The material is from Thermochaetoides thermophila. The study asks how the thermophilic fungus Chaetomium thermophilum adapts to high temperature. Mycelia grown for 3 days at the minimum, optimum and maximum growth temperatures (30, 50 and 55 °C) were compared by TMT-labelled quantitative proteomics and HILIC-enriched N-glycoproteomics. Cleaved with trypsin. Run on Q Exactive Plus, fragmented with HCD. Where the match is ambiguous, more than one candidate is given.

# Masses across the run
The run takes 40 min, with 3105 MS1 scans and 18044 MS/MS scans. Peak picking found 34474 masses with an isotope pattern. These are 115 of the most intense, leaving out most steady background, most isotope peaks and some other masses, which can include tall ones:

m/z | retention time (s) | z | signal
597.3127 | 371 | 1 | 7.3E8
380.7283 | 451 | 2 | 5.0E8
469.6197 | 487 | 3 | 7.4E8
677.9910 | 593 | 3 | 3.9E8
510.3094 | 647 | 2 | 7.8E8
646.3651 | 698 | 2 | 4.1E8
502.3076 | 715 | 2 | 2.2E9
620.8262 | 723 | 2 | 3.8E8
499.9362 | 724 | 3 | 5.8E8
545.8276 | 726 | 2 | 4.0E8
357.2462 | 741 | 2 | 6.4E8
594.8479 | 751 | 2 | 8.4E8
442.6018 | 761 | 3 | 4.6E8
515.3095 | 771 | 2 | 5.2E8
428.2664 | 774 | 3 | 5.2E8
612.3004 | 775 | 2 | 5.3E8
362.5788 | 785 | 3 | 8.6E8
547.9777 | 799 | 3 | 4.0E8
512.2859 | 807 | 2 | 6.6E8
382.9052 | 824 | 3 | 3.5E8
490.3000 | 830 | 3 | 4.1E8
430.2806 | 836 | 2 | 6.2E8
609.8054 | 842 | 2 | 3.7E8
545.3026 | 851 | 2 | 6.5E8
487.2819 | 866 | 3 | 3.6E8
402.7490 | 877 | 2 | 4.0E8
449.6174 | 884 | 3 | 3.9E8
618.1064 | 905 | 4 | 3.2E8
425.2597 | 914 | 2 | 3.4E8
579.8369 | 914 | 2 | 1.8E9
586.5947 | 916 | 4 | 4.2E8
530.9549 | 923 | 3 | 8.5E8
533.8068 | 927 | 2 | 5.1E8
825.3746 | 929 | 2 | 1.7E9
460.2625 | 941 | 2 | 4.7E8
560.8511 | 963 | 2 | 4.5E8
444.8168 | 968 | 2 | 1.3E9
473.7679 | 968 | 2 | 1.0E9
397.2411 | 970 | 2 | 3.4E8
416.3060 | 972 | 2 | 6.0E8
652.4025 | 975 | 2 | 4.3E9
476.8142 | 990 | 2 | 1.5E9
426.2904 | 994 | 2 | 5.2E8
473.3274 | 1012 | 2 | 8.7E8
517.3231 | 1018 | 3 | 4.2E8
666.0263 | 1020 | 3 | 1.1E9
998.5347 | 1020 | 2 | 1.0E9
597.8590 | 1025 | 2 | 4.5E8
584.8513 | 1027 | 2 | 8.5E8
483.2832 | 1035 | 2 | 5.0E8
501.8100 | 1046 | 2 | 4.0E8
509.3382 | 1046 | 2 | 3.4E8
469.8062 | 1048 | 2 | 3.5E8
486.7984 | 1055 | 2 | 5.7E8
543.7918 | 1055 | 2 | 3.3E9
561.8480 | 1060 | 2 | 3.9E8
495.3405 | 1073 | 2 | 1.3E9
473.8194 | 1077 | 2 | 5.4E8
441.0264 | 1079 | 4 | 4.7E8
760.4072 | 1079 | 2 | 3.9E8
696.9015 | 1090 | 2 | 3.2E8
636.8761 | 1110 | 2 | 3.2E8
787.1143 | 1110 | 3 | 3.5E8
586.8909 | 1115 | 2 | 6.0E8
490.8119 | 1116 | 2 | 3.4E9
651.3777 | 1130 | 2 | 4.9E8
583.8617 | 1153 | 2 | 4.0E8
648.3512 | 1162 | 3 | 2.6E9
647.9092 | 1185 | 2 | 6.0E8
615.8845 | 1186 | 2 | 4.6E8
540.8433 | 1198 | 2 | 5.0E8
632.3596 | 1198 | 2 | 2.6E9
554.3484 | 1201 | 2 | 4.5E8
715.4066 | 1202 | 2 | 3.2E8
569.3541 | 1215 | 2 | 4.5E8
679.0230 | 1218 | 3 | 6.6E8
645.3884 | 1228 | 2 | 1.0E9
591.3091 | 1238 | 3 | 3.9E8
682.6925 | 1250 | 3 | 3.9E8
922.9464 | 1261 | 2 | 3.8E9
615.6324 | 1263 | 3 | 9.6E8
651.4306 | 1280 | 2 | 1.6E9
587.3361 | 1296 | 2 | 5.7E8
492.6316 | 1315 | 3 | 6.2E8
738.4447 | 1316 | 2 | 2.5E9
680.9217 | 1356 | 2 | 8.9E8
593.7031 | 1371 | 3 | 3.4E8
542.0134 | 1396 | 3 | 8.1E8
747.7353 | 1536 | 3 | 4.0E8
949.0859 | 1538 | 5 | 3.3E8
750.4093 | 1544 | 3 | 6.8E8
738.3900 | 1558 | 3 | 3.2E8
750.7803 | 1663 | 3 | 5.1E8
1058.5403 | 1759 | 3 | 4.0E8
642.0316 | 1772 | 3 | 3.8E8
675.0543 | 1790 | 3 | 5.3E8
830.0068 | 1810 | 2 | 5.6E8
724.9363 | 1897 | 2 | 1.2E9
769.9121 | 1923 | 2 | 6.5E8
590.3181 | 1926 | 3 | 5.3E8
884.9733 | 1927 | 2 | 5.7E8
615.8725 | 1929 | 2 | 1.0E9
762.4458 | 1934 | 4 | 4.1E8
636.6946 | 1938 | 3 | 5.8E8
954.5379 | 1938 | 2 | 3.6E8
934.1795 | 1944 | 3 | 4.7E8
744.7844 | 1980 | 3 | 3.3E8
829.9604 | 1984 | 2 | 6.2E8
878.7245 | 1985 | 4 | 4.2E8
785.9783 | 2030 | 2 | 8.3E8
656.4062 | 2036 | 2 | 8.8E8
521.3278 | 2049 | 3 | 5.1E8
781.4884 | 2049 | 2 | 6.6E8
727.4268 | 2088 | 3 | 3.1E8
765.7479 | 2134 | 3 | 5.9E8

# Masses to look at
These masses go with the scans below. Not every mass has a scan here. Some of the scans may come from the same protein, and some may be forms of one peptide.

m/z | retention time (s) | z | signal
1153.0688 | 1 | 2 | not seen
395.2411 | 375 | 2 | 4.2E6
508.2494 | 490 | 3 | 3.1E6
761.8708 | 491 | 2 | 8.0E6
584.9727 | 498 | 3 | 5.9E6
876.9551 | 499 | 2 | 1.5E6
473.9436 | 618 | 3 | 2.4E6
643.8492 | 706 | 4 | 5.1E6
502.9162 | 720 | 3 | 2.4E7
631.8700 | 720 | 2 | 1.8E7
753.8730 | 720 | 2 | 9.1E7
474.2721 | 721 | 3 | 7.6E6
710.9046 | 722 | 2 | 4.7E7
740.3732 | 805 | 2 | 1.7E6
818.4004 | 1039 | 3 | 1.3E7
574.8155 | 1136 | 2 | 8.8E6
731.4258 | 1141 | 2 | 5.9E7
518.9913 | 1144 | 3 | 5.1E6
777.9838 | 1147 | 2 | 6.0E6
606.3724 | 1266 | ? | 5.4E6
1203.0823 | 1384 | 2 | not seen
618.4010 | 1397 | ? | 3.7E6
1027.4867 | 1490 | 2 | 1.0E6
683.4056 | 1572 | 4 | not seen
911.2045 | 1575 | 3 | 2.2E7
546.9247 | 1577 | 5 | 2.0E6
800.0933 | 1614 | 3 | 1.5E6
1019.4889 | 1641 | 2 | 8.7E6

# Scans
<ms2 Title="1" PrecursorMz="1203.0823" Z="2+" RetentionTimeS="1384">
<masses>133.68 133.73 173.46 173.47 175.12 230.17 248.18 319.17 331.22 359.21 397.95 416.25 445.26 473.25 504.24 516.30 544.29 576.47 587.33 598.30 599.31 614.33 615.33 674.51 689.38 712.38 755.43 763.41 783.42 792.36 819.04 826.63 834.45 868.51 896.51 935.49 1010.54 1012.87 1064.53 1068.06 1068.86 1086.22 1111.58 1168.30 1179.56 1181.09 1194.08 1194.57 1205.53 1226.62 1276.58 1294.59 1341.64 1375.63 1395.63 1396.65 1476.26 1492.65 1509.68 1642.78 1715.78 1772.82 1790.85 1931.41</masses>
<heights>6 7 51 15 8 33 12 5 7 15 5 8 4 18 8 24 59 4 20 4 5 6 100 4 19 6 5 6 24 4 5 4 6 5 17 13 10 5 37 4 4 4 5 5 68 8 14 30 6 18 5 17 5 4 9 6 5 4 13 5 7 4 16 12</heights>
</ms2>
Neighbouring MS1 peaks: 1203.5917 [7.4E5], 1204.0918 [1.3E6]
What it could be:
1) [+229.1629]-ENAAPAINTN[+0.9840]DETAFPSLGSR - very likely
Matched peaks: 175.12 is y1; 230.17 is whole tag; 319.17 is y3; 331.22 is a1; 359.21 is b1; 445.26 is a2; 473.25 is b2; 516.30 is a3; 544.29 is b3; 587.33 is a4; 598.30 is b4-NH3; 599.31 is y6-NH3; 615.33 is b4; 712.38 is b5; 763.41 is y7; 783.42 is b6; 834.45 is y8; 868.51 is a7; 896.51 is b7; 935.49 is y9; 1010.54 is b8; 1064.53 is y10; 1111.58 is b9; 1179.56 is y11; 1194.08 is precursor-H2O^2+; 1194.57 is precursor-NH3^2+; 1226.62 is b10; 1276.58 is y12-H2O; 1294.59 is y12; 1341.64 is b11; 1395.63 is y13; 1492.65 is y14-NH3; 1509.68 is y14; 1642.78 is b14; 1772.82 is b15-NH3; 1790.85 is y17

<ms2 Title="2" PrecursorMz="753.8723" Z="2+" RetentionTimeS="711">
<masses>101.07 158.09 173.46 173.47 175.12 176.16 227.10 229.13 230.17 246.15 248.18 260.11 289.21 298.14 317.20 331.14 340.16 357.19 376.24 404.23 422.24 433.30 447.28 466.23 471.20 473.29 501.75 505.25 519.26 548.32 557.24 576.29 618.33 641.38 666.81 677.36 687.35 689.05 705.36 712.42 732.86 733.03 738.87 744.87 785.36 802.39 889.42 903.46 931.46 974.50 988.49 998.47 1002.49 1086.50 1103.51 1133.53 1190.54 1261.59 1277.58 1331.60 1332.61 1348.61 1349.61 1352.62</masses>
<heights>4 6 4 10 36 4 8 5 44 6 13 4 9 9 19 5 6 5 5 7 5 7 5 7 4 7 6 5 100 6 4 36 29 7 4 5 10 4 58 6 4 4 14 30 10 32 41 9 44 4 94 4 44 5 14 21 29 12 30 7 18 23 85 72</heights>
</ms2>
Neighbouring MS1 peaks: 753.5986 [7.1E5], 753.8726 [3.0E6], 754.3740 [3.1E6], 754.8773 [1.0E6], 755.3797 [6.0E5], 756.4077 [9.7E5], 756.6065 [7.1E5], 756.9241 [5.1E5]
What it could be:
1) [+229.1629]-SSDVSPEAMQAR - near certain
Matched peaks: 101.07 is immonium Q; 158.09 is y1-NH3; 175.12 is y1; 227.10 is int PE; 229.13 is y2-NH3; 230.17 is whole tag; 246.15 is y2; 260.11 is int MQ; 289.21 is a1; 298.14 is int PEA; 317.20 is b1; 331.14 is int AMQ; 357.19 is y3-NH3; 376.24 is a2; 404.23 is b2; 505.25 is y4; 519.26 is b3; 557.24 is int PEAMQ; 576.29 is y5; 618.33 is b4; 677.36 is a5; 687.35 is b5-H2O; 705.36 is b5; 744.87 is precursor-H2O^2+; 785.36 is y7-NH3; 802.39 is y7; 889.42 is y8; 903.46 is a7; 931.46 is b7; 974.50 is a8; 988.49 is y9; 1002.49 is b8; 1086.50 is y10-NH3; 1103.51 is y10; 1133.53 is b9; 1190.54 is y11; 1261.59 is b10

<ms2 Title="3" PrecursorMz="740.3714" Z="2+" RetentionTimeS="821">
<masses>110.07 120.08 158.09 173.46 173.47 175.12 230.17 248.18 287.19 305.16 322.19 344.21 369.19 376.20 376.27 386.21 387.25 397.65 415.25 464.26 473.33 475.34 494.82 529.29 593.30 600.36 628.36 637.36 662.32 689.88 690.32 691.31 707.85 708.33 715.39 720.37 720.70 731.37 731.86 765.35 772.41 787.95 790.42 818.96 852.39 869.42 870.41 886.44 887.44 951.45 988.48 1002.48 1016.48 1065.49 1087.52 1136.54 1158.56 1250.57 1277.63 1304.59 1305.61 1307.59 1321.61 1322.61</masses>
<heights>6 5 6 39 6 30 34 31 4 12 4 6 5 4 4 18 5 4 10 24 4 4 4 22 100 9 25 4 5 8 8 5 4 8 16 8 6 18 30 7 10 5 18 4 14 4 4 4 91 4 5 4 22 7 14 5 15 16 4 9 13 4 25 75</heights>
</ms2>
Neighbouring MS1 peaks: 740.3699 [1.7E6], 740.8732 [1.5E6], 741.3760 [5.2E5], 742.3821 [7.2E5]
What it could be:
1) [+229.1629]-GGANVSGN[+0.9840]EAAFR - near certain
Matched peaks: 120.08 is immonium F; 158.09 is y1-NH3; 175.12 is y1; 230.17 is whole tag; 287.19 is b1; 305.16 is y2-NH3; 322.19 is y2; 344.21 is b2; 376.20 is y3-NH3; 387.25 is a3; 415.25 is b3; 464.26 is y4; 529.29 is b4; 593.30 is y5; 600.36 is a5; 628.36 is b5; 690.32 is y6-H2O; 691.31 is y6-NH3; 708.33 is y6; 715.39 is b6; 731.37 is precursor-H2O^2+; 731.86 is precursor-NH3^2+; 765.35 is y7; 772.41 is b7; 852.39 is y8; 869.42 is b8-H2O; 870.41 is b8-NH3; 887.44 is b8; 951.45 is y9; 1016.48 is b9; 1065.49 is y10; 1087.52 is b10; 1136.54 is y11; 1158.56 is b11

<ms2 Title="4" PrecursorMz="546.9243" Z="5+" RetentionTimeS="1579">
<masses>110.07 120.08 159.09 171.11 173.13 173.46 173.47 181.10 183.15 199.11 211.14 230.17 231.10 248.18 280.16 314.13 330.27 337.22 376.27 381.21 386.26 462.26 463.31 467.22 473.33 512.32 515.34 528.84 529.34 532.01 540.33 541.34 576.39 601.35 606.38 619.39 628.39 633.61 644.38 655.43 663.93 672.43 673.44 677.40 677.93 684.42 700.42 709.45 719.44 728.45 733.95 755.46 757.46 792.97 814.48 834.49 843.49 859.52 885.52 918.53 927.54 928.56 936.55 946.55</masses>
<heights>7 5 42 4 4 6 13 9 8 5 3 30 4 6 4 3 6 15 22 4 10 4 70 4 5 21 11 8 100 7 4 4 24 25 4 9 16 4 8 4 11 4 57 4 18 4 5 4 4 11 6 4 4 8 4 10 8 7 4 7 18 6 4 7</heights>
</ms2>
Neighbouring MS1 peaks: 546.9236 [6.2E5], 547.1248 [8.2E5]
What it could be:
1) [+229.1629]-VGTGGVK[+229.1629]PTVTETVSWPLSK[+229.1629] - near certain
Matched peaks: 159.09 is immonium W; 171.11 is int PT-CO; 181.10 is int PT-H2O; 183.15 is int PL-CO; 199.11 is int PT; 211.14 is int PL; 230.17 is whole tag; 231.10 is int TE; 337.22 is y4^2+; 376.27 is y1; 386.26 is b2; 463.31 is y2; 529.34 is b7^2+; 576.39 is y3; 601.35 is b5; 619.39 is b9-H2O^2+; 628.39 is b9^2+; 655.43 is y4-H2O; 673.44 is y4; 677.93 is b10^2+; 700.42 is b6; 719.44 is b11-H2O^2+; 728.45 is b11^2+; 792.97 is b12^2+; 834.49 is b13-H2O^2+; 843.49 is b13^2+; 859.52 is y5; 927.54 is b15-H2O^2+; 936.55 is b15^2+; 946.55 is y6

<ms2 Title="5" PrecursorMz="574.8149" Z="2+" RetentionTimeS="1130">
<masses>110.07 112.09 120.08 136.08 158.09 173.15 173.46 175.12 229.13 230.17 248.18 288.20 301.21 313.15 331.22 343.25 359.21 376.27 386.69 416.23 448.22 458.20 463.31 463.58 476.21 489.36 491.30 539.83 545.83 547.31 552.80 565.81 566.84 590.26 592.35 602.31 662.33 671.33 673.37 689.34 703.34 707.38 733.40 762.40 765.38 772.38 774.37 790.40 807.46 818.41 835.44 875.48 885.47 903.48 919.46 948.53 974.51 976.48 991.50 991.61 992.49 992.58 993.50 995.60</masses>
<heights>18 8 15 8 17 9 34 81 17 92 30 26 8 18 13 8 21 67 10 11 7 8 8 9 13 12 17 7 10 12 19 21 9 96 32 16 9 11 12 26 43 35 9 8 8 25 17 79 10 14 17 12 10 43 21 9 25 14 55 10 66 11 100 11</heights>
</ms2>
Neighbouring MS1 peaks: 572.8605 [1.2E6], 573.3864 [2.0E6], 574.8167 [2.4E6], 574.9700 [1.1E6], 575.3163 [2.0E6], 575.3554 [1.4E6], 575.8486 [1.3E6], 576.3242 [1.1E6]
What it could be:
1) [+229.1629]-EGWSTLAR - near certain
Matched peaks: 112.09 is immonium R-NH3; 158.09 is y1-NH3; 175.12 is y1; 229.13 is y2-NH3; 230.17 is whole tag; 331.22 is a1; 359.21 is b1; 416.23 is b2; 547.31 is y5; 565.81 is precursor-H2O^2+; 602.31 is b3; 671.33 is b4-H2O; 689.34 is b4; 733.40 is y6; 762.40 is a5; 772.38 is b5-H2O; 790.40 is b5; 875.48 is a6; 885.47 is b6-H2O; 903.48 is b6; 974.51 is b7

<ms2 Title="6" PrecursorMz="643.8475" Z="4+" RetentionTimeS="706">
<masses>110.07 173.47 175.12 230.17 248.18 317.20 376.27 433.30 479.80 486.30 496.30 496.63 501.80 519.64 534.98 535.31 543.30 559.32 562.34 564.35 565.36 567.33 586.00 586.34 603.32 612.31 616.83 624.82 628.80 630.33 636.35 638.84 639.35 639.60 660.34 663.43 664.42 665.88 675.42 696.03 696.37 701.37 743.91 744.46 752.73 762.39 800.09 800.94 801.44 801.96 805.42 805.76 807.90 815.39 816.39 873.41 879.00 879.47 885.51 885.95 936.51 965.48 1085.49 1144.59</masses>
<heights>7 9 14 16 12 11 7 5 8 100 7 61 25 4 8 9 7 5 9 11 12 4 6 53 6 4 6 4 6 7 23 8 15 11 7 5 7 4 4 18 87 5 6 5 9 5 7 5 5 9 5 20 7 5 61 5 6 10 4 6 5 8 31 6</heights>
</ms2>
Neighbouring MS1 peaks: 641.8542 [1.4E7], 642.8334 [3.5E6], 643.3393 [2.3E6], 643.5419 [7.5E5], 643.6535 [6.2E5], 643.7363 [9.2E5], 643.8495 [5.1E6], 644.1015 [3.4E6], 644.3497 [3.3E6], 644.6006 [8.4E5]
What it could be:
1) [+229.1629]-SPESADGPN[+0.9840]GK[+229.1629]DK[+229.1629]DPTLR - near certain
Matched peaks: 175.12 is y1; 230.17 is whole tag; 317.20 is b1; 479.80 is y6^2+; 486.30 is y4; 496.63 is y9^3+; 534.98 is y10^3+; 535.31 is y10^3+ M+1; 543.30 is b3; 567.33 is y11^3+; 586.34 is y12^3+; 612.31 is b4-H2O; 630.33 is b4; 639.35 is precursor-H2O^4+; 639.60 is precursor-NH3^4+; 696.37 is b14^3+; 701.37 is b5; 752.73 is y17^3+; 762.39 is b16^3+; 800.09 is b17^3+; 801.96 is y10^2+; 807.90 is b12^2+; 816.39 is b6; 873.41 is b7; 879.00 is y12^2+; 936.51 is y13^2+; 1085.49 is b9

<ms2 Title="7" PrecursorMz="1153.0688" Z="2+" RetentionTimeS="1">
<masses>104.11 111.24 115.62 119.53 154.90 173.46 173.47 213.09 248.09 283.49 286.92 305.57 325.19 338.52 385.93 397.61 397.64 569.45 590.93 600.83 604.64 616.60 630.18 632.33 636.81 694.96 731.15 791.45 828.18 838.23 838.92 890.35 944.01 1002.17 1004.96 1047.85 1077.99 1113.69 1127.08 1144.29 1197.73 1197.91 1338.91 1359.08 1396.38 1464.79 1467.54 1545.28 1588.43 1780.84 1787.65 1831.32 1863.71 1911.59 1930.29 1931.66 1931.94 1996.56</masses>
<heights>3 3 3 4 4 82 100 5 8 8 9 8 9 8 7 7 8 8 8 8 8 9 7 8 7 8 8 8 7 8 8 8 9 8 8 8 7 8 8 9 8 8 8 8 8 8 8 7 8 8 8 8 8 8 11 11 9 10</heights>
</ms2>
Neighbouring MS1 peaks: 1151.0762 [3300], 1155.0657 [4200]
What it could be: no confident match

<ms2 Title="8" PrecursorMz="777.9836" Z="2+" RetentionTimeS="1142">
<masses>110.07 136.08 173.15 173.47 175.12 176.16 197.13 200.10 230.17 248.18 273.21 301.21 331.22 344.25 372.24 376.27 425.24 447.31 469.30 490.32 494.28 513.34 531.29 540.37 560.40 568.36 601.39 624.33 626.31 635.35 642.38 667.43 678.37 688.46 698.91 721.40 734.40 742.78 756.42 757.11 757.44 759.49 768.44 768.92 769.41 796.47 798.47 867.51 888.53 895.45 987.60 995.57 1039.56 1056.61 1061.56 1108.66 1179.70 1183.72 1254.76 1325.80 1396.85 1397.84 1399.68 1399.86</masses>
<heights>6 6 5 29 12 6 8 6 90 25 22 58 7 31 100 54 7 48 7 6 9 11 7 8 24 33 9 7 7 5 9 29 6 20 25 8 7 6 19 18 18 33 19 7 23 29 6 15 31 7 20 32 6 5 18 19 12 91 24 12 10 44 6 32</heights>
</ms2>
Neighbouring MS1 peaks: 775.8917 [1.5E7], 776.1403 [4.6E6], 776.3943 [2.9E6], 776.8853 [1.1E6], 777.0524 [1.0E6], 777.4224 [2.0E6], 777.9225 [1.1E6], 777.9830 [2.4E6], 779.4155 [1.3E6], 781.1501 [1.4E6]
What it could be:
1) [+229.1629]-AAPVVEAQIAK[+229.1629] - near certain
Matched peaks: 197.13 is int PV; 200.10 is int AQ; 230.17 is whole tag; 273.21 is a1; 301.21 is b1; 344.25 is a2; 372.24 is b2; 376.27 is y1; 425.24 is int PVVE; 447.31 is y2; 469.30 is b3; 540.37 is a4; 560.40 is y3; 568.36 is b4; 624.33 is int PVVEAQ; 667.43 is b5; 688.46 is y4; 759.49 is y5; 796.47 is b6; 867.51 is b7; 888.53 is y6; 987.60 is y7; 995.57 is b8; 1108.66 is b9; 1179.70 is b10; 1183.72 is y9; 1254.76 is y10

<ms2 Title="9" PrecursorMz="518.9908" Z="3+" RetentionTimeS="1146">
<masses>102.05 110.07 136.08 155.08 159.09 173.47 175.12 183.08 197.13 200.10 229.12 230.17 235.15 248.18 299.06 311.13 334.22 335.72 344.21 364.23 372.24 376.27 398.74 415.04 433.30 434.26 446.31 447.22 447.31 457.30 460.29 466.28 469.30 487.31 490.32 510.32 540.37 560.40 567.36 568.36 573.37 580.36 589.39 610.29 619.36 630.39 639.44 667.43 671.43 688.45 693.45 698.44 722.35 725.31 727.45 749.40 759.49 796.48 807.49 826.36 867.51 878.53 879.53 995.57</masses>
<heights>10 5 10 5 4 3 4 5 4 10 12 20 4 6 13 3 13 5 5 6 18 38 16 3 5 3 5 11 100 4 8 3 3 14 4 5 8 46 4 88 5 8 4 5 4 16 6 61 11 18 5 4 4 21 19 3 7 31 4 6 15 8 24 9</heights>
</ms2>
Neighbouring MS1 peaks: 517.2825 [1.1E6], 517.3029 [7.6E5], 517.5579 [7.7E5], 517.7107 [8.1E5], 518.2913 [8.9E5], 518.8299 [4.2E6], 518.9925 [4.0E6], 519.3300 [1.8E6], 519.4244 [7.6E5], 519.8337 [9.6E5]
The same neutral mass as scan 8, in a different charge state and at about the same time. The peaks in common include scan 8's b6, b7, b8, y1, y2, y3, y4 and y5.
What it could be:
1) [+229.1629]-AAPVVEAQIAK[+229.1629] - near certain
Matched peaks: 102.05 is immonium E; 197.13 is int PV; 200.10 is int AQ; 229.12 is int VE; 230.17 is whole tag; 372.24 is b2; 376.27 is y1; 447.31 is y2; 469.30 is b3; 540.37 is a4; 560.40 is y3; 568.36 is b4; 639.44 is a5; 667.43 is b5; 671.43 is y4-NH3; 688.45 is y4; 759.49 is y5; 796.48 is b6; 867.51 is b7; 995.57 is b8
Looks chimeric with: [+229.1629]-GC[+57.0215]YDTPGLTIAR, charge 3, m/z 518.27; its peaks: 175.12 is y1; 447.22 is b2; 460.29 is y4; 573.37 is y5; 610.29 is b3; 630.39 is y6; 725.31 is b4; 727.45 is y7; 826.36 is b5

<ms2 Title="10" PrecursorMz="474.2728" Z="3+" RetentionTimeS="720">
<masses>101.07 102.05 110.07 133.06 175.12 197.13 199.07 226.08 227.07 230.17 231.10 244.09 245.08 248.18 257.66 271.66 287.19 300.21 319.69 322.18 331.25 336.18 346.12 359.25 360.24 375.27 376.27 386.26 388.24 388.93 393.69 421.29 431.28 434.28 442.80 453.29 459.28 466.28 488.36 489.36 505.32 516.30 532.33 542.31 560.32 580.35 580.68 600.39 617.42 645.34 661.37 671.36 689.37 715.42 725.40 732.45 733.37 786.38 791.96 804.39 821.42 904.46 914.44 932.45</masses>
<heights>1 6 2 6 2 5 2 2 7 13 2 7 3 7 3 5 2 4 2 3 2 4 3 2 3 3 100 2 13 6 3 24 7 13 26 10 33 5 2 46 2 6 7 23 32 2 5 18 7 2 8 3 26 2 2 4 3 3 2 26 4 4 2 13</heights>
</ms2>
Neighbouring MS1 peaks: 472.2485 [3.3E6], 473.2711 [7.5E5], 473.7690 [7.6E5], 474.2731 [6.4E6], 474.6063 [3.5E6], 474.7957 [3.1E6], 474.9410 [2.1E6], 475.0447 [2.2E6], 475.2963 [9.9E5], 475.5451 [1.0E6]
What it could be:
1) [+229.1629]-GTATEDQIK[+229.1629] - near certain
Matched peaks: 101.07 is immonium Q; 102.05 is immonium E; 227.07 is int ED-H2O; 230.17 is whole tag; 231.10 is int TE; 244.09 is int DQ; 245.08 is int ED; 287.19 is b1; 346.12 is int TED; 359.25 is y1-NH3; 360.24 is a2; 376.27 is y1; 388.24 is b2; 431.28 is a3; 459.28 is b3; 489.36 is y2; 532.33 is a4; 542.31 is b4-H2O; 560.32 is b4; 600.39 is y3-NH3; 617.42 is y3; 661.37 is a5; 671.36 is b5-H2O; 689.37 is b5; 715.42 is y4-NH3; 732.45 is y4; 786.38 is b6-H2O; 804.39 is b6; 904.46 is a7; 914.44 is b7-H2O; 932.45 is b7

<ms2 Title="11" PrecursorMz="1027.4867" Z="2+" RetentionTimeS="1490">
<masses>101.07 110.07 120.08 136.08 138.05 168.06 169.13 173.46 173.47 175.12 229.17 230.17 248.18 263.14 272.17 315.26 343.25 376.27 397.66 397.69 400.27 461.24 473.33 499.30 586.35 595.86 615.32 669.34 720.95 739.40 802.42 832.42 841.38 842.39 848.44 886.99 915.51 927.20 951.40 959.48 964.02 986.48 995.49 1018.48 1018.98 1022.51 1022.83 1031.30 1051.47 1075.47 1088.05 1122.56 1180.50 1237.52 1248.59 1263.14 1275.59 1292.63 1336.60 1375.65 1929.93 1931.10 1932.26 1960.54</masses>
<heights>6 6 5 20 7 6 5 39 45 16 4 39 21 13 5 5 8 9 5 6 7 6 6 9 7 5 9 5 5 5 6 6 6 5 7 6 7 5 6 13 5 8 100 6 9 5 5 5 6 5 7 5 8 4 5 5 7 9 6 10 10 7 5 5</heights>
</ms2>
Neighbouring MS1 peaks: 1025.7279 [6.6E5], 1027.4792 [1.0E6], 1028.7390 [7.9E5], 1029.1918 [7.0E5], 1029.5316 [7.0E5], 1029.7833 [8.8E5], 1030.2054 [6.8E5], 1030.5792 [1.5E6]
What it could be:
1) [+229.1629]-LGWESLSEEDSNM[+15.9949]GVR - very likely
Matched peaks: 175.12 is y1; 230.17 is whole tag; 315.26 is a1; 343.25 is b1; 400.27 is b2; 586.35 is b3; 615.32 is y6-CH4SO; 802.42 is b5; 915.51 is b6; 995.49 is precursor-CH4SO^2+; 1018.48 is precursor-H2O^2+; 1018.98 is precursor-NH3^2+; 1375.65 is b10

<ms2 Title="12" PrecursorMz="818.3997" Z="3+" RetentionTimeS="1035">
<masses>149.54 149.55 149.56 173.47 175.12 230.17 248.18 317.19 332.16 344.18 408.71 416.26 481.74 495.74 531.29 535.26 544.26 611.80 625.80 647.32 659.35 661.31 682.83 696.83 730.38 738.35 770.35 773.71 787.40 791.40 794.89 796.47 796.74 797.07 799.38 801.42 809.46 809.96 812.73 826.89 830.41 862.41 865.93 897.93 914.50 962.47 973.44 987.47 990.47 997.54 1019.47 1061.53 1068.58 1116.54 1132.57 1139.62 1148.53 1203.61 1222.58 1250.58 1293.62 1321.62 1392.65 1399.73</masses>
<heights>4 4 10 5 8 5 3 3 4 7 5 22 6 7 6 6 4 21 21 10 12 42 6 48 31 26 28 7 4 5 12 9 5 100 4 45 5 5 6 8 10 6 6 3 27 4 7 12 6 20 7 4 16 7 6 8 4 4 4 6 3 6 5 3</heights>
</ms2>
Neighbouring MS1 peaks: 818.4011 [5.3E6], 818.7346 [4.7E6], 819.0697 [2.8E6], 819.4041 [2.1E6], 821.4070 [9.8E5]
What it could be:
1) [+229.1629]-ADRDESSPYAAM[+15.9949]LAAQDVAAR - near certain
Matched peaks: 175.12 is y1; 230.17 is whole tag; 317.19 is y3; 332.16 is int PYA; 344.18 is b4^2+; 408.71 is b5^2+; 416.26 is y4; 495.74 is b7^2+; 531.29 is y5; 535.26 is b8-H2O^2+; 544.26 is b8^2+; 625.80 is b9^2+; 659.35 is y6; 661.31 is b10^2+; 696.83 is b11^2+; 730.38 is y7; 770.35 is b12^2+; 797.07 is precursor-CH4SO^3+; 799.38 is b5-NH3; 801.42 is y8; 812.73 is precursor-NH3^3+; 826.89 is b13^2+; 862.41 is b14^2+; 897.93 is b15^2+; 914.50 is y9; 962.47 is a7; 973.44 is b7-NH3; 990.47 is b7; 997.54 is y10-CH4SO; 1019.47 is b17^2+; 1061.53 is y10; 1068.58 is y11-CH4SO; 1132.57 is y11; 1139.62 is y12-CH4SO; 1203.61 is y12; 1222.58 is a9; 1250.58 is b9; 1293.62 is a10; 1321.62 is b10; 1392.65 is b11; 1399.73 is y14-CH4SO

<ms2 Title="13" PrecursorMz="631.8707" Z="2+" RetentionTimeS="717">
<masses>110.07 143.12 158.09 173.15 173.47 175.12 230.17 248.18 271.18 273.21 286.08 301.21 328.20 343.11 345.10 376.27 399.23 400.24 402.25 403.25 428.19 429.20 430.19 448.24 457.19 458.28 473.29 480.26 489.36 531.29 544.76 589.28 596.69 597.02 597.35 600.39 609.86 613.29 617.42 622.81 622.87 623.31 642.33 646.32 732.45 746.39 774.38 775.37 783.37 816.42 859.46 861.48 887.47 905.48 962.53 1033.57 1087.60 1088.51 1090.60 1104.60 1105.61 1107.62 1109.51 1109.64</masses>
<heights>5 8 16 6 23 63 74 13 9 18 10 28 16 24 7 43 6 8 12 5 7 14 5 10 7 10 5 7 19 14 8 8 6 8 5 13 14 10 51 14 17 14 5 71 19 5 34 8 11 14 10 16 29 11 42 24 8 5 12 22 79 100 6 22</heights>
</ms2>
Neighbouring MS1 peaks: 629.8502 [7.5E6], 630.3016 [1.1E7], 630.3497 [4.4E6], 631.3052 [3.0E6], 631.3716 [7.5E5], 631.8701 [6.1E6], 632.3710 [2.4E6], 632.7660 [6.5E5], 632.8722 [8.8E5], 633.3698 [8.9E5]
Against scan 10, this peptide measures about 158.07 Da lighter. Shared peaks include scan 10's y1, y2, y3 and y4. Shifted by that mass: that scan's b3 to 301.21 (b1 here), b4 to 402.25 (b2 here), b5 to 531.29 (b3 here), b6 to 646.32 (b4 here), b7 to 774.38 (b5 here).
What it could be:
1) [+229.1629]-ATEDQIK[+229.1629] - near certain
Matched peaks: 230.17 is whole tag; 273.21 is a1; 301.21 is b1; 376.27 is y1; 402.25 is b2; 489.36 is y2; 531.29 is b3; 600.39 is y3-NH3; 617.42 is y3; 622.87 is precursor-H2O^2+; 646.32 is b4; 732.45 is y4; 746.39 is a5; 774.38 is b5; 859.46 is a6; 861.48 is y5; 887.47 is b6; 962.53 is y6

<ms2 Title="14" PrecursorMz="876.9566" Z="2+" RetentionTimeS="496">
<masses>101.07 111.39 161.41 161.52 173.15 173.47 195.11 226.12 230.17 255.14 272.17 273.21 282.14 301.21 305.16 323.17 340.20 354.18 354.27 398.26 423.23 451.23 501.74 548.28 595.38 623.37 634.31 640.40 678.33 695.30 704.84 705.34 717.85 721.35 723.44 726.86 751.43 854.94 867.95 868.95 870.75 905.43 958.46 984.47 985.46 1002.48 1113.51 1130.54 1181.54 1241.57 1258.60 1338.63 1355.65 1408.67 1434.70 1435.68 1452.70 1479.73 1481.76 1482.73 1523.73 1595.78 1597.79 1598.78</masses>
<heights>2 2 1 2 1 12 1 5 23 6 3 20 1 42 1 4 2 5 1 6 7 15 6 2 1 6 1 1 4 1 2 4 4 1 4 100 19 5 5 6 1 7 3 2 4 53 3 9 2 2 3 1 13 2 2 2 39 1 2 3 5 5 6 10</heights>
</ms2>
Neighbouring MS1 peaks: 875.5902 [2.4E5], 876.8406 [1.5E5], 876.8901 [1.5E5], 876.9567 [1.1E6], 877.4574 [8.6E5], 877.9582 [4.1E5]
What it could be:
1) [+229.1629]-APPQQPPSSSSSTPR - near certain
Matched peaks: 101.07 is immonium Q; 195.11 is int PP; 226.12 is int PQ; 230.17 is whole tag; 255.14 is y2-NH3; 272.17 is y2; 273.21 is a1; 282.14 is int PPS; 301.21 is b1; 323.17 is int PPQ; 354.18 is int PQQ; 398.26 is b2; 451.23 is int PPQQ; 501.74 is y10^2+; 548.28 is int PPQQP; 595.38 is a4; 623.37 is b4; 634.31 is y6; 678.33 is y13^2+; 717.85 is y14-H2O^2+; 721.35 is y7; 723.44 is a5; 726.86 is y14^2+; 751.43 is b5; 867.95 is precursor-H2O^2+; 905.43 is y9; 984.47 is y10-H2O; 985.46 is y10-NH3; 1002.48 is y10; 1113.51 is y11-NH3; 1130.54 is y11; 1241.57 is y12-NH3; 1258.60 is y12; 1338.63 is y13-NH3; 1355.65 is y13; 1434.70 is y14-H2O; 1435.68 is y14-NH3; 1452.70 is y14

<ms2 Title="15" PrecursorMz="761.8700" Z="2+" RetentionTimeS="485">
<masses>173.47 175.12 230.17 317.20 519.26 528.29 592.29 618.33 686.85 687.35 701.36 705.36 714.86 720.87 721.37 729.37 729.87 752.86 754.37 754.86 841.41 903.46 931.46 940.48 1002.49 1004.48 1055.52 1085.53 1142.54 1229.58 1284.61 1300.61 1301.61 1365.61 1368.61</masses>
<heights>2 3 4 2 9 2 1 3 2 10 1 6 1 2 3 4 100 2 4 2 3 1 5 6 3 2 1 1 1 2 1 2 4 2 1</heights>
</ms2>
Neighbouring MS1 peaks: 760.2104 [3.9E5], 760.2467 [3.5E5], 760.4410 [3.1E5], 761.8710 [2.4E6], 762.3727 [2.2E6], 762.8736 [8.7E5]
Against scan 2, the neutral mass is about 16.00 Da heavier. The peaks in common include scan 2's b1, b3, b4, b5, b7, b8 and y1. Shifted by that mass: scan 2's y5 to 592.29, y9 to 1004.48.
What it could be:
1) [+229.1629]-SSDVSPEAM[+15.9949]QAR - near certain
Matched peaks: 175.12 is y1; 230.17 is whole tag; 317.20 is b1; 519.26 is b3; 528.29 is y5-CH4SO; 592.29 is y5; 618.33 is b4; 687.35 is b5-H2O; 705.36 is b5; 729.87 is precursor-CH4SO^2+; 752.86 is precursor-H2O^2+; 841.41 is y8-CH4SO; 903.46 is a7; 931.46 is b7; 940.48 is y9-CH4SO; 1002.49 is b8; 1004.48 is y9; 1055.52 is y10-CH4SO; 1085.53 is b9-CH4SO; 1142.54 is y11-CH4SO

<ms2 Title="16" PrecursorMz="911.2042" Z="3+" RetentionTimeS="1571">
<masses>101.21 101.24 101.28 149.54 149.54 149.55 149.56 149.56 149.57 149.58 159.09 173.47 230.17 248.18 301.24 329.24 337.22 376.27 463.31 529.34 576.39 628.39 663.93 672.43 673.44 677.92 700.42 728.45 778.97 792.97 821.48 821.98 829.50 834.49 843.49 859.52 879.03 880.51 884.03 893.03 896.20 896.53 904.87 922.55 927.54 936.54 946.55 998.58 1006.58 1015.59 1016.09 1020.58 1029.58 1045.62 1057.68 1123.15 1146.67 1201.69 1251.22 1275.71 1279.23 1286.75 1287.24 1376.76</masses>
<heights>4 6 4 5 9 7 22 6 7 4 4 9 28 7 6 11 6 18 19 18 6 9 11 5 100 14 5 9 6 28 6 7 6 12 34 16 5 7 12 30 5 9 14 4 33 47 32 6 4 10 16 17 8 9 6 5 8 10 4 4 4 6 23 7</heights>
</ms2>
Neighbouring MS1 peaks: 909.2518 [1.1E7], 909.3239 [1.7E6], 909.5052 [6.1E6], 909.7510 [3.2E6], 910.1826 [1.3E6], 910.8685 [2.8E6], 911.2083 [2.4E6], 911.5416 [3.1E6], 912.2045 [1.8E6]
What it could be:
1) [+229.1629]-VGTGGVK[+229.1629]PTVTETVSWPLSK[+229.1629] picked at isotope +1 - near certain
Matched peaks: 159.09 is immonium W; 230.17 is whole tag; 301.24 is a1; 329.24 is b1; 337.22 is y4^2+; 376.27 is y1; 463.31 is y2; 529.34 is b7^2+; 576.39 is y3; 628.39 is b9^2+; 673.44 is y4; 677.92 is b10^2+; 700.42 is b6; 728.45 is b11^2+; 792.97 is b12^2+; 834.49 is b13-H2O^2+; 843.49 is b13^2+; 859.52 is y5; 884.03 is b14-H2O^2+; 893.03 is b14^2+; 904.87 is precursor-H2O^3+; 927.54 is b15-H2O^2+; 936.54 is b15^2+; 946.55 is y6; 1016.09 is y14^2+; 1020.58 is b16-H2O^2+; 1029.58 is b16^2+; 1045.62 is y7; 1057.68 is b7; 1146.67 is y8; 1201.69 is y19^2+; 1275.71 is y9; 1376.76 is y10

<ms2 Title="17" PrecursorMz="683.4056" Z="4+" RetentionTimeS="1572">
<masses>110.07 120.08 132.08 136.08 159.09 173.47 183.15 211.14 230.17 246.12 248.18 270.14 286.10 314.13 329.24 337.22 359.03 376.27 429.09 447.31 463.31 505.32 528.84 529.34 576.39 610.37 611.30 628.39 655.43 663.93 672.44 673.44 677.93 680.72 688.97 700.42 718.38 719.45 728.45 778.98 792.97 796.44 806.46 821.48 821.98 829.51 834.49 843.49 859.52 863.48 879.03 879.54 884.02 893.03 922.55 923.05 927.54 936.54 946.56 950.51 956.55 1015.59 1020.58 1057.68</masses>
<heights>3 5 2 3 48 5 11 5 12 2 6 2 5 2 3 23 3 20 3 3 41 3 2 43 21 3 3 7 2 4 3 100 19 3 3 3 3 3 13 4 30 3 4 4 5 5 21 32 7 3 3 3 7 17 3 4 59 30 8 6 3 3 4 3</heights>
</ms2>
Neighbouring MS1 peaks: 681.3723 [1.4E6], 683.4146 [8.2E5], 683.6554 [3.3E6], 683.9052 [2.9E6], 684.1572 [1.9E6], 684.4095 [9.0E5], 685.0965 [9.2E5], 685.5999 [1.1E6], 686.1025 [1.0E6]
The same neutral mass as scan 4, in a different charge state and at about the same time. Recurring here: scan 4's b15^2+, y1, y2, y3, y4, y4^2+, y5 and y6.
What it could be:
1) [+229.1629]-VGTGGVK[+229.1629]PTVTETVSWPLSK[+229.1629] - near certain
Matched peaks: 159.09 is immonium W; 183.15 is int PL-CO; 211.14 is int PL; 230.17 is whole tag; 329.24 is b1; 337.22 is y4^2+; 376.27 is y1; 463.31 is y2; 529.34 is b7^2+; 576.39 is y3; 628.39 is b9^2+; 655.43 is y4-H2O; 673.44 is y4; 677.93 is b10^2+; 700.42 is b6; 719.45 is b11-H2O^2+; 728.45 is b11^2+; 792.97 is b12^2+; 834.49 is b13-H2O^2+; 843.49 is b13^2+; 859.52 is y5; 884.02 is b14-H2O^2+; 893.03 is b14^2+; 927.54 is b15-H2O^2+; 936.54 is b15^2+; 946.56 is y6; 1020.58 is b16-H2O^2+; 1057.68 is b7

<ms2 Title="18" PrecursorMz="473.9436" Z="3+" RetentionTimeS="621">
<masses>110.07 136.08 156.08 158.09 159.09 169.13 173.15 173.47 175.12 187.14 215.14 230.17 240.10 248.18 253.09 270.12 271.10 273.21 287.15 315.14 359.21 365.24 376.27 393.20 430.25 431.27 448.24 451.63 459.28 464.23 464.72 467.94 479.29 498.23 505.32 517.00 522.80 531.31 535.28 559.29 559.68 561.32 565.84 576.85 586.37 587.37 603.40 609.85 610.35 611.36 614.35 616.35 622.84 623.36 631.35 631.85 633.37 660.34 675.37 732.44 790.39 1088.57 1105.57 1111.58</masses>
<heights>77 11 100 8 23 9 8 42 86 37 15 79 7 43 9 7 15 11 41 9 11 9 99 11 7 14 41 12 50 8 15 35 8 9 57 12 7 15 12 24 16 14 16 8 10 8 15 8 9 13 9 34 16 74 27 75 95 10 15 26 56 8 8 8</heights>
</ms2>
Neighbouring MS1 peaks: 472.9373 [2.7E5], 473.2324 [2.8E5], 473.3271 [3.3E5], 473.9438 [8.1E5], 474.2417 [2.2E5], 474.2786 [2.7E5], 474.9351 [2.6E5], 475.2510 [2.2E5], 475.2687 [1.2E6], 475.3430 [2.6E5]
What it could be:
1) [+229.1629]-EAETLK[+229.1629]DR - very likely
Matched peaks: 158.09 is y1-NH3; 175.12 is y1; 230.17 is whole tag; 359.21 is b1; 430.25 is b2; 431.27 is y5^2+; 467.94 is precursor-H2O^3+; 522.80 is y7-NH3^2+; 531.31 is y7^2+; 559.29 is b3; 565.84 is b6^2+; 614.35 is b7-H2O^2+; 623.36 is b7^2+; 660.34 is b4

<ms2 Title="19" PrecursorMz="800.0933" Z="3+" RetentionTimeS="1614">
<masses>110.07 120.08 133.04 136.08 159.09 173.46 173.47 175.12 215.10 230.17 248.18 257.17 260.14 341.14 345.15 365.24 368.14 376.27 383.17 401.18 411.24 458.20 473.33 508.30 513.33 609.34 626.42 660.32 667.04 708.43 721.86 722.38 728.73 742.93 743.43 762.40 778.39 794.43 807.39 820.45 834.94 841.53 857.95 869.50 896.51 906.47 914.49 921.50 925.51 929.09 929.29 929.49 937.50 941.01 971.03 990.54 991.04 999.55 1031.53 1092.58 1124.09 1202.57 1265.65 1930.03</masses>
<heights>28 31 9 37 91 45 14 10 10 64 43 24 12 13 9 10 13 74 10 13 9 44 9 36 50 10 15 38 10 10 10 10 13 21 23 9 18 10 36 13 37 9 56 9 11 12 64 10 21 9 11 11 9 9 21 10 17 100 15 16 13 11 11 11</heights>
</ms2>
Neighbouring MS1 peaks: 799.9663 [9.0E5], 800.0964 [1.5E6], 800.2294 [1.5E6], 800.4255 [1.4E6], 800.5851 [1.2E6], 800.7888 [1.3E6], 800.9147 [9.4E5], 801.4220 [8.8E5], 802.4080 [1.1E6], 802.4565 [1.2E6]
What it could be:
1) [+42.0106]-ATWGLLDDK[+229.1629]EENELHK[+229.1629] - near certain
Matched peaks: 110.07 is immonium H; 159.09 is immonium W; 215.10 is b2; 230.17 is whole tag; 257.17 is y2^2+; 345.15 is int TWG; 376.27 is y1; 383.17 is b3-H2O; 401.18 is b3; 458.20 is b4; 513.33 is y2; 626.42 is y3; 728.73 is y14^3+; 742.93 is y8^2+; 743.43 is y8^2+ M+1; 762.40 is y15^3+; 857.95 is y10^2+; 869.50 is y5; 914.49 is y11^2+; 971.03 is y12^2+; 990.54 is y13-H2O^2+; 991.04 is y13-H2O^2+ M+1; 999.55 is y13^2+; 1092.58 is y14^2+

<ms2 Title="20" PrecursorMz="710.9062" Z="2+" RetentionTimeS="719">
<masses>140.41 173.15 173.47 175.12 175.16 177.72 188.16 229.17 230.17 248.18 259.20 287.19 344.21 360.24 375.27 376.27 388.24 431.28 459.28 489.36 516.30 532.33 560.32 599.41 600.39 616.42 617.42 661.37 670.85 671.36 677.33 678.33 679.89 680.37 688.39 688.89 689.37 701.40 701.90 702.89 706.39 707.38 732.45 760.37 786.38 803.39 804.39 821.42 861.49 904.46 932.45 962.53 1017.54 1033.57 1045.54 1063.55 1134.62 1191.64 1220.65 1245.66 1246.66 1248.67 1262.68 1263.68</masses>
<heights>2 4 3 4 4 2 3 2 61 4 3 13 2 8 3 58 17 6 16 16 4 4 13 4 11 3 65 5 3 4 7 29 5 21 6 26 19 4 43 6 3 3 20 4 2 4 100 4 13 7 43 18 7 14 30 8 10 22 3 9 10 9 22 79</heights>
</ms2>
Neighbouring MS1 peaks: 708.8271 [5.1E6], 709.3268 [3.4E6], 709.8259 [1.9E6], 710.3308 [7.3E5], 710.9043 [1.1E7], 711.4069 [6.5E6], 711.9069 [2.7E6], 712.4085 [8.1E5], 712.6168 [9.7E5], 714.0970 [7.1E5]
The same neutral mass as scan 10, at another charge and at about the same time. The peaks in common include scan 10's b4, b5, b6, b7, y1, y2, y3 and y4.
What it could be:
1) [+229.1629]-GTATEDQIK[+229.1629] - near certain
Matched peaks: 230.17 is whole tag; 259.20 is a1; 287.19 is b1; 360.24 is a2; 376.27 is y1; 388.24 is b2; 431.28 is a3; 459.28 is b3; 489.36 is y2; 532.33 is a4; 560.32 is b4; 599.41 is y3-H2O; 600.39 is y3-NH3; 617.42 is y3; 661.37 is a5; 671.36 is b5-H2O; 689.37 is b5; 701.90 is precursor-H2O^2+; 732.45 is y4; 786.38 is b6-H2O; 804.39 is b6; 861.49 is y5; 904.46 is a7; 932.45 is b7; 962.53 is y6; 1017.54 is a8; 1033.57 is y7; 1045.54 is b8; 1134.62 is y8

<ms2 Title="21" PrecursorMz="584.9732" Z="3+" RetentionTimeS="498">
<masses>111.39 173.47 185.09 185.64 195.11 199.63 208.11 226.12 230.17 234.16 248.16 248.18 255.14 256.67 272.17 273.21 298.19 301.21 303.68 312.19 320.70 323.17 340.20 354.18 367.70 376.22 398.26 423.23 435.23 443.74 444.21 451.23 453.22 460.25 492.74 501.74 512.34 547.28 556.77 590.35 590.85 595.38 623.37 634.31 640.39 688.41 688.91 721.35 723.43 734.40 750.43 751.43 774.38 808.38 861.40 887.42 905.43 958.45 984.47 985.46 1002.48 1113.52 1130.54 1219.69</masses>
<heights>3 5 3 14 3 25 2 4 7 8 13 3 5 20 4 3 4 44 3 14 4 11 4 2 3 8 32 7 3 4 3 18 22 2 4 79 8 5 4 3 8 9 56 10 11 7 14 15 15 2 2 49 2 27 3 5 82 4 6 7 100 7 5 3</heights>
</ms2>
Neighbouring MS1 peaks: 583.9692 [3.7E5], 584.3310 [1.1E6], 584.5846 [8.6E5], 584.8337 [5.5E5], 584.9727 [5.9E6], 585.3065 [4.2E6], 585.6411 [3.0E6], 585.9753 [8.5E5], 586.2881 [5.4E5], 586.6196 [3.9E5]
The same neutral mass as scan 14, at another charge and at about the same time. The peaks in common include that scan's b5, y2, y6, y7, y9, y10, y10^2+ and y11.
What it could be:
1) [+229.1629]-APPQQPPSSSSSTPR - near certain
Matched peaks: 185.09 is int PS; 195.11 is int PP; 226.12 is int PQ; 230.17 is whole tag; 255.14 is y2-NH3; 272.17 is y2; 273.21 is a1; 301.21 is b1; 323.17 is int PPQ; 354.18 is int PQQ; 398.26 is b2; 444.21 is y9-H2O^2+; 451.23 is int PPQQ; 453.22 is y9^2+; 460.25 is y4; 492.74 is y10-H2O^2+; 501.74 is y10^2+; 547.28 is y5; 556.77 is y11-H2O^2+; 595.38 is a4; 623.37 is b4; 634.31 is y6; 721.35 is y7; 723.43 is a5; 734.40 is b5-NH3; 751.43 is b5; 808.38 is y8; 887.42 is y9-H2O; 905.43 is y9; 984.47 is y10-H2O; 985.46 is y10-NH3; 1002.48 is y10; 1113.52 is y11-NH3; 1130.54 is y11

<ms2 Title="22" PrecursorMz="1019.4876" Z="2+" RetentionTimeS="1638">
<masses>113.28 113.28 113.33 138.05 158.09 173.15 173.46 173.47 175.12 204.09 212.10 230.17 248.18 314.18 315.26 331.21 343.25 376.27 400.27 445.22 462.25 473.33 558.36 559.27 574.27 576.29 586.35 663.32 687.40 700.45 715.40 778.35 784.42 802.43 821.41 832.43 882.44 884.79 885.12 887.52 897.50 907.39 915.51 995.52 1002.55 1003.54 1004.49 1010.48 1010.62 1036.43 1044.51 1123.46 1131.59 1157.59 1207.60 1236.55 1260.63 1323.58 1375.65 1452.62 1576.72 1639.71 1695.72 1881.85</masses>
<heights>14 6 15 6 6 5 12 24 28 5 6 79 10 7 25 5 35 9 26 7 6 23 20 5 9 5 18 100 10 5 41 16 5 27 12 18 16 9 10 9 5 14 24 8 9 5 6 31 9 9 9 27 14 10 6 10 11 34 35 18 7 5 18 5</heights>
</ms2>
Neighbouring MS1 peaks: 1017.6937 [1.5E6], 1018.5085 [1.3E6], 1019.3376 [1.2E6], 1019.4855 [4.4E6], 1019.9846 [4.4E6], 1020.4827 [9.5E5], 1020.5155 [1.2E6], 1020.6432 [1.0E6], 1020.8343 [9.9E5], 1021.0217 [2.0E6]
Against scan 11, the neutral mass is about 16.00 Da lighter. The peaks in common include scan 11's b1, b2, b3, b5, b6, b10 and y1.
What it could be:
1) [+229.1629]-LGWESLSEEDSNMGVR - near certain
Matched peaks: 158.09 is y1-NH3; 175.12 is y1; 230.17 is whole tag; 314.18 is y3-NH3; 315.26 is a1; 331.21 is y3; 343.25 is b1; 400.27 is b2; 445.22 is y4-NH3; 462.25 is y4; 558.36 is a3; 559.27 is y5-NH3; 576.29 is y5; 586.35 is b3; 663.32 is y6; 687.40 is a4; 715.40 is b4; 778.35 is y7; 784.42 is b5-H2O; 802.43 is b5; 887.52 is a6; 897.50 is b6-H2O; 907.39 is y8; 915.51 is b6; 1010.48 is precursor-H2O^2+; 1036.43 is y9; 1123.46 is y10; 1131.59 is b8; 1236.55 is y11; 1260.63 is b9; 1323.58 is y12; 1375.65 is b10; 1452.62 is y13; 1576.72 is b12; 1695.72 is y15
Looks chimeric with: [+229.1629]-TFSTTDLPDAPSIMSAR, charge 2, m/z 1020.01; its peaks: 832.43 is y8; 882.44 is b6; 995.52 is b7; 1044.51 is y10; 1157.59 is y11; 1207.60 is b9

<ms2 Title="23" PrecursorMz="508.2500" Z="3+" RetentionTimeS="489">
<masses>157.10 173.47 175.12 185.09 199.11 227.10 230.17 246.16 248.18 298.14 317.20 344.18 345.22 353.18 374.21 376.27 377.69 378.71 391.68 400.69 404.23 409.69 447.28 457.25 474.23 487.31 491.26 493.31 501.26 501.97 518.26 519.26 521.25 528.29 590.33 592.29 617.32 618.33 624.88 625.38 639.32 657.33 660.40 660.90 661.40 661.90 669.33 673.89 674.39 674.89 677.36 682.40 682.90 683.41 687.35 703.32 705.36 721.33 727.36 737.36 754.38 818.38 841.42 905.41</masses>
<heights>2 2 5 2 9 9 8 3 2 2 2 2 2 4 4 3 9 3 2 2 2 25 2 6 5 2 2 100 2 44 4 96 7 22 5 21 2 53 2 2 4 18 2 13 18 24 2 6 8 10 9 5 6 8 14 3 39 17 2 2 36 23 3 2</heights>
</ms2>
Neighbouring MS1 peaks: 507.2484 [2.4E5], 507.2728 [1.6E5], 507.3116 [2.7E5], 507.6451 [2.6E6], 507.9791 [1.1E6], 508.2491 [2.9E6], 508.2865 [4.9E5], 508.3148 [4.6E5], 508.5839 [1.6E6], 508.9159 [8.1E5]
Same neutral mass as scan 15, at another charge and at about the same time. Shared peaks include scan 15's b1, b3, b4, b5, y1 and y5.
What it could be:
1) [+229.1629]-SSDVSPEAM[+15.9949]QAR - near certain
Matched peaks: 157.10 is int SP-CO; 175.12 is y1; 185.09 is int SP; 199.11 is int PE-CO; 227.10 is int PE; 230.17 is whole tag; 246.16 is y2; 298.14 is int PEA; 317.20 is b1; 374.21 is y3; 377.69 is y7-CH4SO^2+; 400.69 is y7-H2O^2+; 404.23 is b2; 409.69 is y7^2+; 457.25 is y4-CH4SO; 491.26 is a3; 519.26 is b3; 521.25 is y4; 528.29 is y5-CH4SO; 590.33 is a4; 592.29 is y5; 618.33 is b4; 657.33 is y6-CH4SO; 677.36 is a5; 687.35 is b5-H2O; 703.32 is y6-H2O; 705.36 is b5; 721.33 is y6; 754.38 is y7-CH4SO; 818.38 is y7; 841.42 is y8-CH4SO; 905.41 is y8

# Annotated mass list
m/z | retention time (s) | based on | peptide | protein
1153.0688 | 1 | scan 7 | unknown | -
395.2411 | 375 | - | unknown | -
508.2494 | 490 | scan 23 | [+229.1629]-SSDVSPEAM[+15.9949]QAR | G protein beta subunit-like protein (G0S6L1)
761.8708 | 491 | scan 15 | [+229.1629]-SSDVSPEAM[+15.9949]QAR | G protein beta subunit-like protein (G0S6L1)
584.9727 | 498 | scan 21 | [+229.1629]-APPQQPPSSSSSTPR | Cytochrome oxidase c assembly-domain-containing protein (G0S990)
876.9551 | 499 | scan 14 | [+229.1629]-APPQQPPSSSSSTPR | Cytochrome oxidase c assembly-domain-containing protein (G0S990)
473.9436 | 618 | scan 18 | [+229.1629]-EAETLK[+229.1629]DR | G protein beta subunit-like protein (G0S6L1)
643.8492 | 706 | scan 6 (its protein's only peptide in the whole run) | [+229.1629]-SPESADGPN[+0.9840]GK[+229.1629]DK[+229.1629]DPTLR | Condensin complex subunit 2 (G0SBJ6) (rests on one peptide)
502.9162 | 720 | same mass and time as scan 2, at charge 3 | [+229.1629]-SSDVSPEAMQAR | G protein beta subunit-like protein (G0S6L1)
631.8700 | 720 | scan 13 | [+229.1629]-ATEDQIK[+229.1629] | Cytochrome oxidase c assembly-domain-containing protein (G0S990)
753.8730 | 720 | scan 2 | [+229.1629]-SSDVSPEAMQAR | G protein beta subunit-like protein (G0S6L1)
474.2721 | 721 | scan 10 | [+229.1629]-GTATEDQIK[+229.1629] | Cytochrome oxidase c assembly-domain-containing protein (G0S990)
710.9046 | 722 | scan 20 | [+229.1629]-GTATEDQIK[+229.1629] | Cytochrome oxidase c assembly-domain-containing protein (G0S990)
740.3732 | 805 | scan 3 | [+229.1629]-GGANVSGN[+0.9840]EAAFR | Hyaluronan/mRNA-binding protein domain-containing protein (G0S428)
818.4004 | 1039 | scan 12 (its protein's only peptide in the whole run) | [+229.1629]-ADRDESSPYAAM[+15.9949]LAAQDVAAR | 40S ribosomal protein S14-like protein (G0SFL1) (rests on one peptide)
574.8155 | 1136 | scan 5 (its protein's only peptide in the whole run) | [+229.1629]-EGWSTLAR | Large ribosomal subunit protein uL3m (G0RZD0) (rests on one peptide)
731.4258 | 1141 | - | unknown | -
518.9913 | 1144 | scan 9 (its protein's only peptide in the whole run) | [+229.1629]-AAPVVEAQIAK[+229.1629] | Nuclease S1-like protein (G0S1K5) (rests on one peptide)
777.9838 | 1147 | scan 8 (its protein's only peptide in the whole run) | [+229.1629]-AAPVVEAQIAK[+229.1629] | Nuclease S1-like protein (G0S1K5) (rests on one peptide)
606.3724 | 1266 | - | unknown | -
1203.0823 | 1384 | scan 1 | [+229.1629]-ENAAPAINTN[+0.9840]DETAFPSLGSR | Hyaluronan/mRNA-binding protein domain-containing protein (G0S428)
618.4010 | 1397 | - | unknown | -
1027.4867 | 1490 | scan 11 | [+229.1629]-LGWESLSEEDSNM[+15.9949]GVR | Cytochrome oxidase c assembly-domain-containing protein (G0S990)
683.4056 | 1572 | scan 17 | [+229.1629]-VGTGGVK[+229.1629]PTVTETVSWPLSK[+229.1629] | Cytochrome oxidase c assembly-domain-containing protein (G0S990)
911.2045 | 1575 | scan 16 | [+229.1629]-VGTGGVK[+229.1629]PTVTETVSWPLSK[+229.1629] picked at isotope +1 | Cytochrome oxidase c assembly-domain-containing protein (G0S990)
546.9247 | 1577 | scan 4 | [+229.1629]-VGTGGVK[+229.1629]PTVTETVSWPLSK[+229.1629] | Cytochrome oxidase c assembly-domain-containing protein (G0S990)
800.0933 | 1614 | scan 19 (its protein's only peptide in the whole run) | [+42.0106]-ATWGLLDDK[+229.1629]EENELHK[+229.1629] | Uncharacterized protein (G0SBN6) (rests on one peptide)
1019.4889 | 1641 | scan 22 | [+229.1629]-LGWESLSEEDSNMGVR | Cytochrome oxidase c assembly-domain-containing protein (G0S990)

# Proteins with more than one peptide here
- Scans 1 and 3: 2 peptides of Hyaluronan/mRNA-binding protein domain-containing protein (CTHT_0022330, G0S428, Chaetomium thermophilum). These scans cover residues 54-66 and 282-302 of its 302 residues.
- Scans 2, 15, 18 and 23: 2 peptides of G protein beta subunit-like protein (CTHT_0026600, G0S6L1, Chaetomium thermophilum). These scans cover residues 6-17 and 24-31 of its 359 residues.
- Scans 4, 10, 11, 13, 14, 16, 17, 20, 21 and 22: 5 peptides of Cytochrome oxidase c assembly-domain-containing protein (CTHT_0044980, G0S990, Chaetomium thermophilum). These scans cover residues 2-16, 171-179, 230-249 and 292-307 of its 360 residues.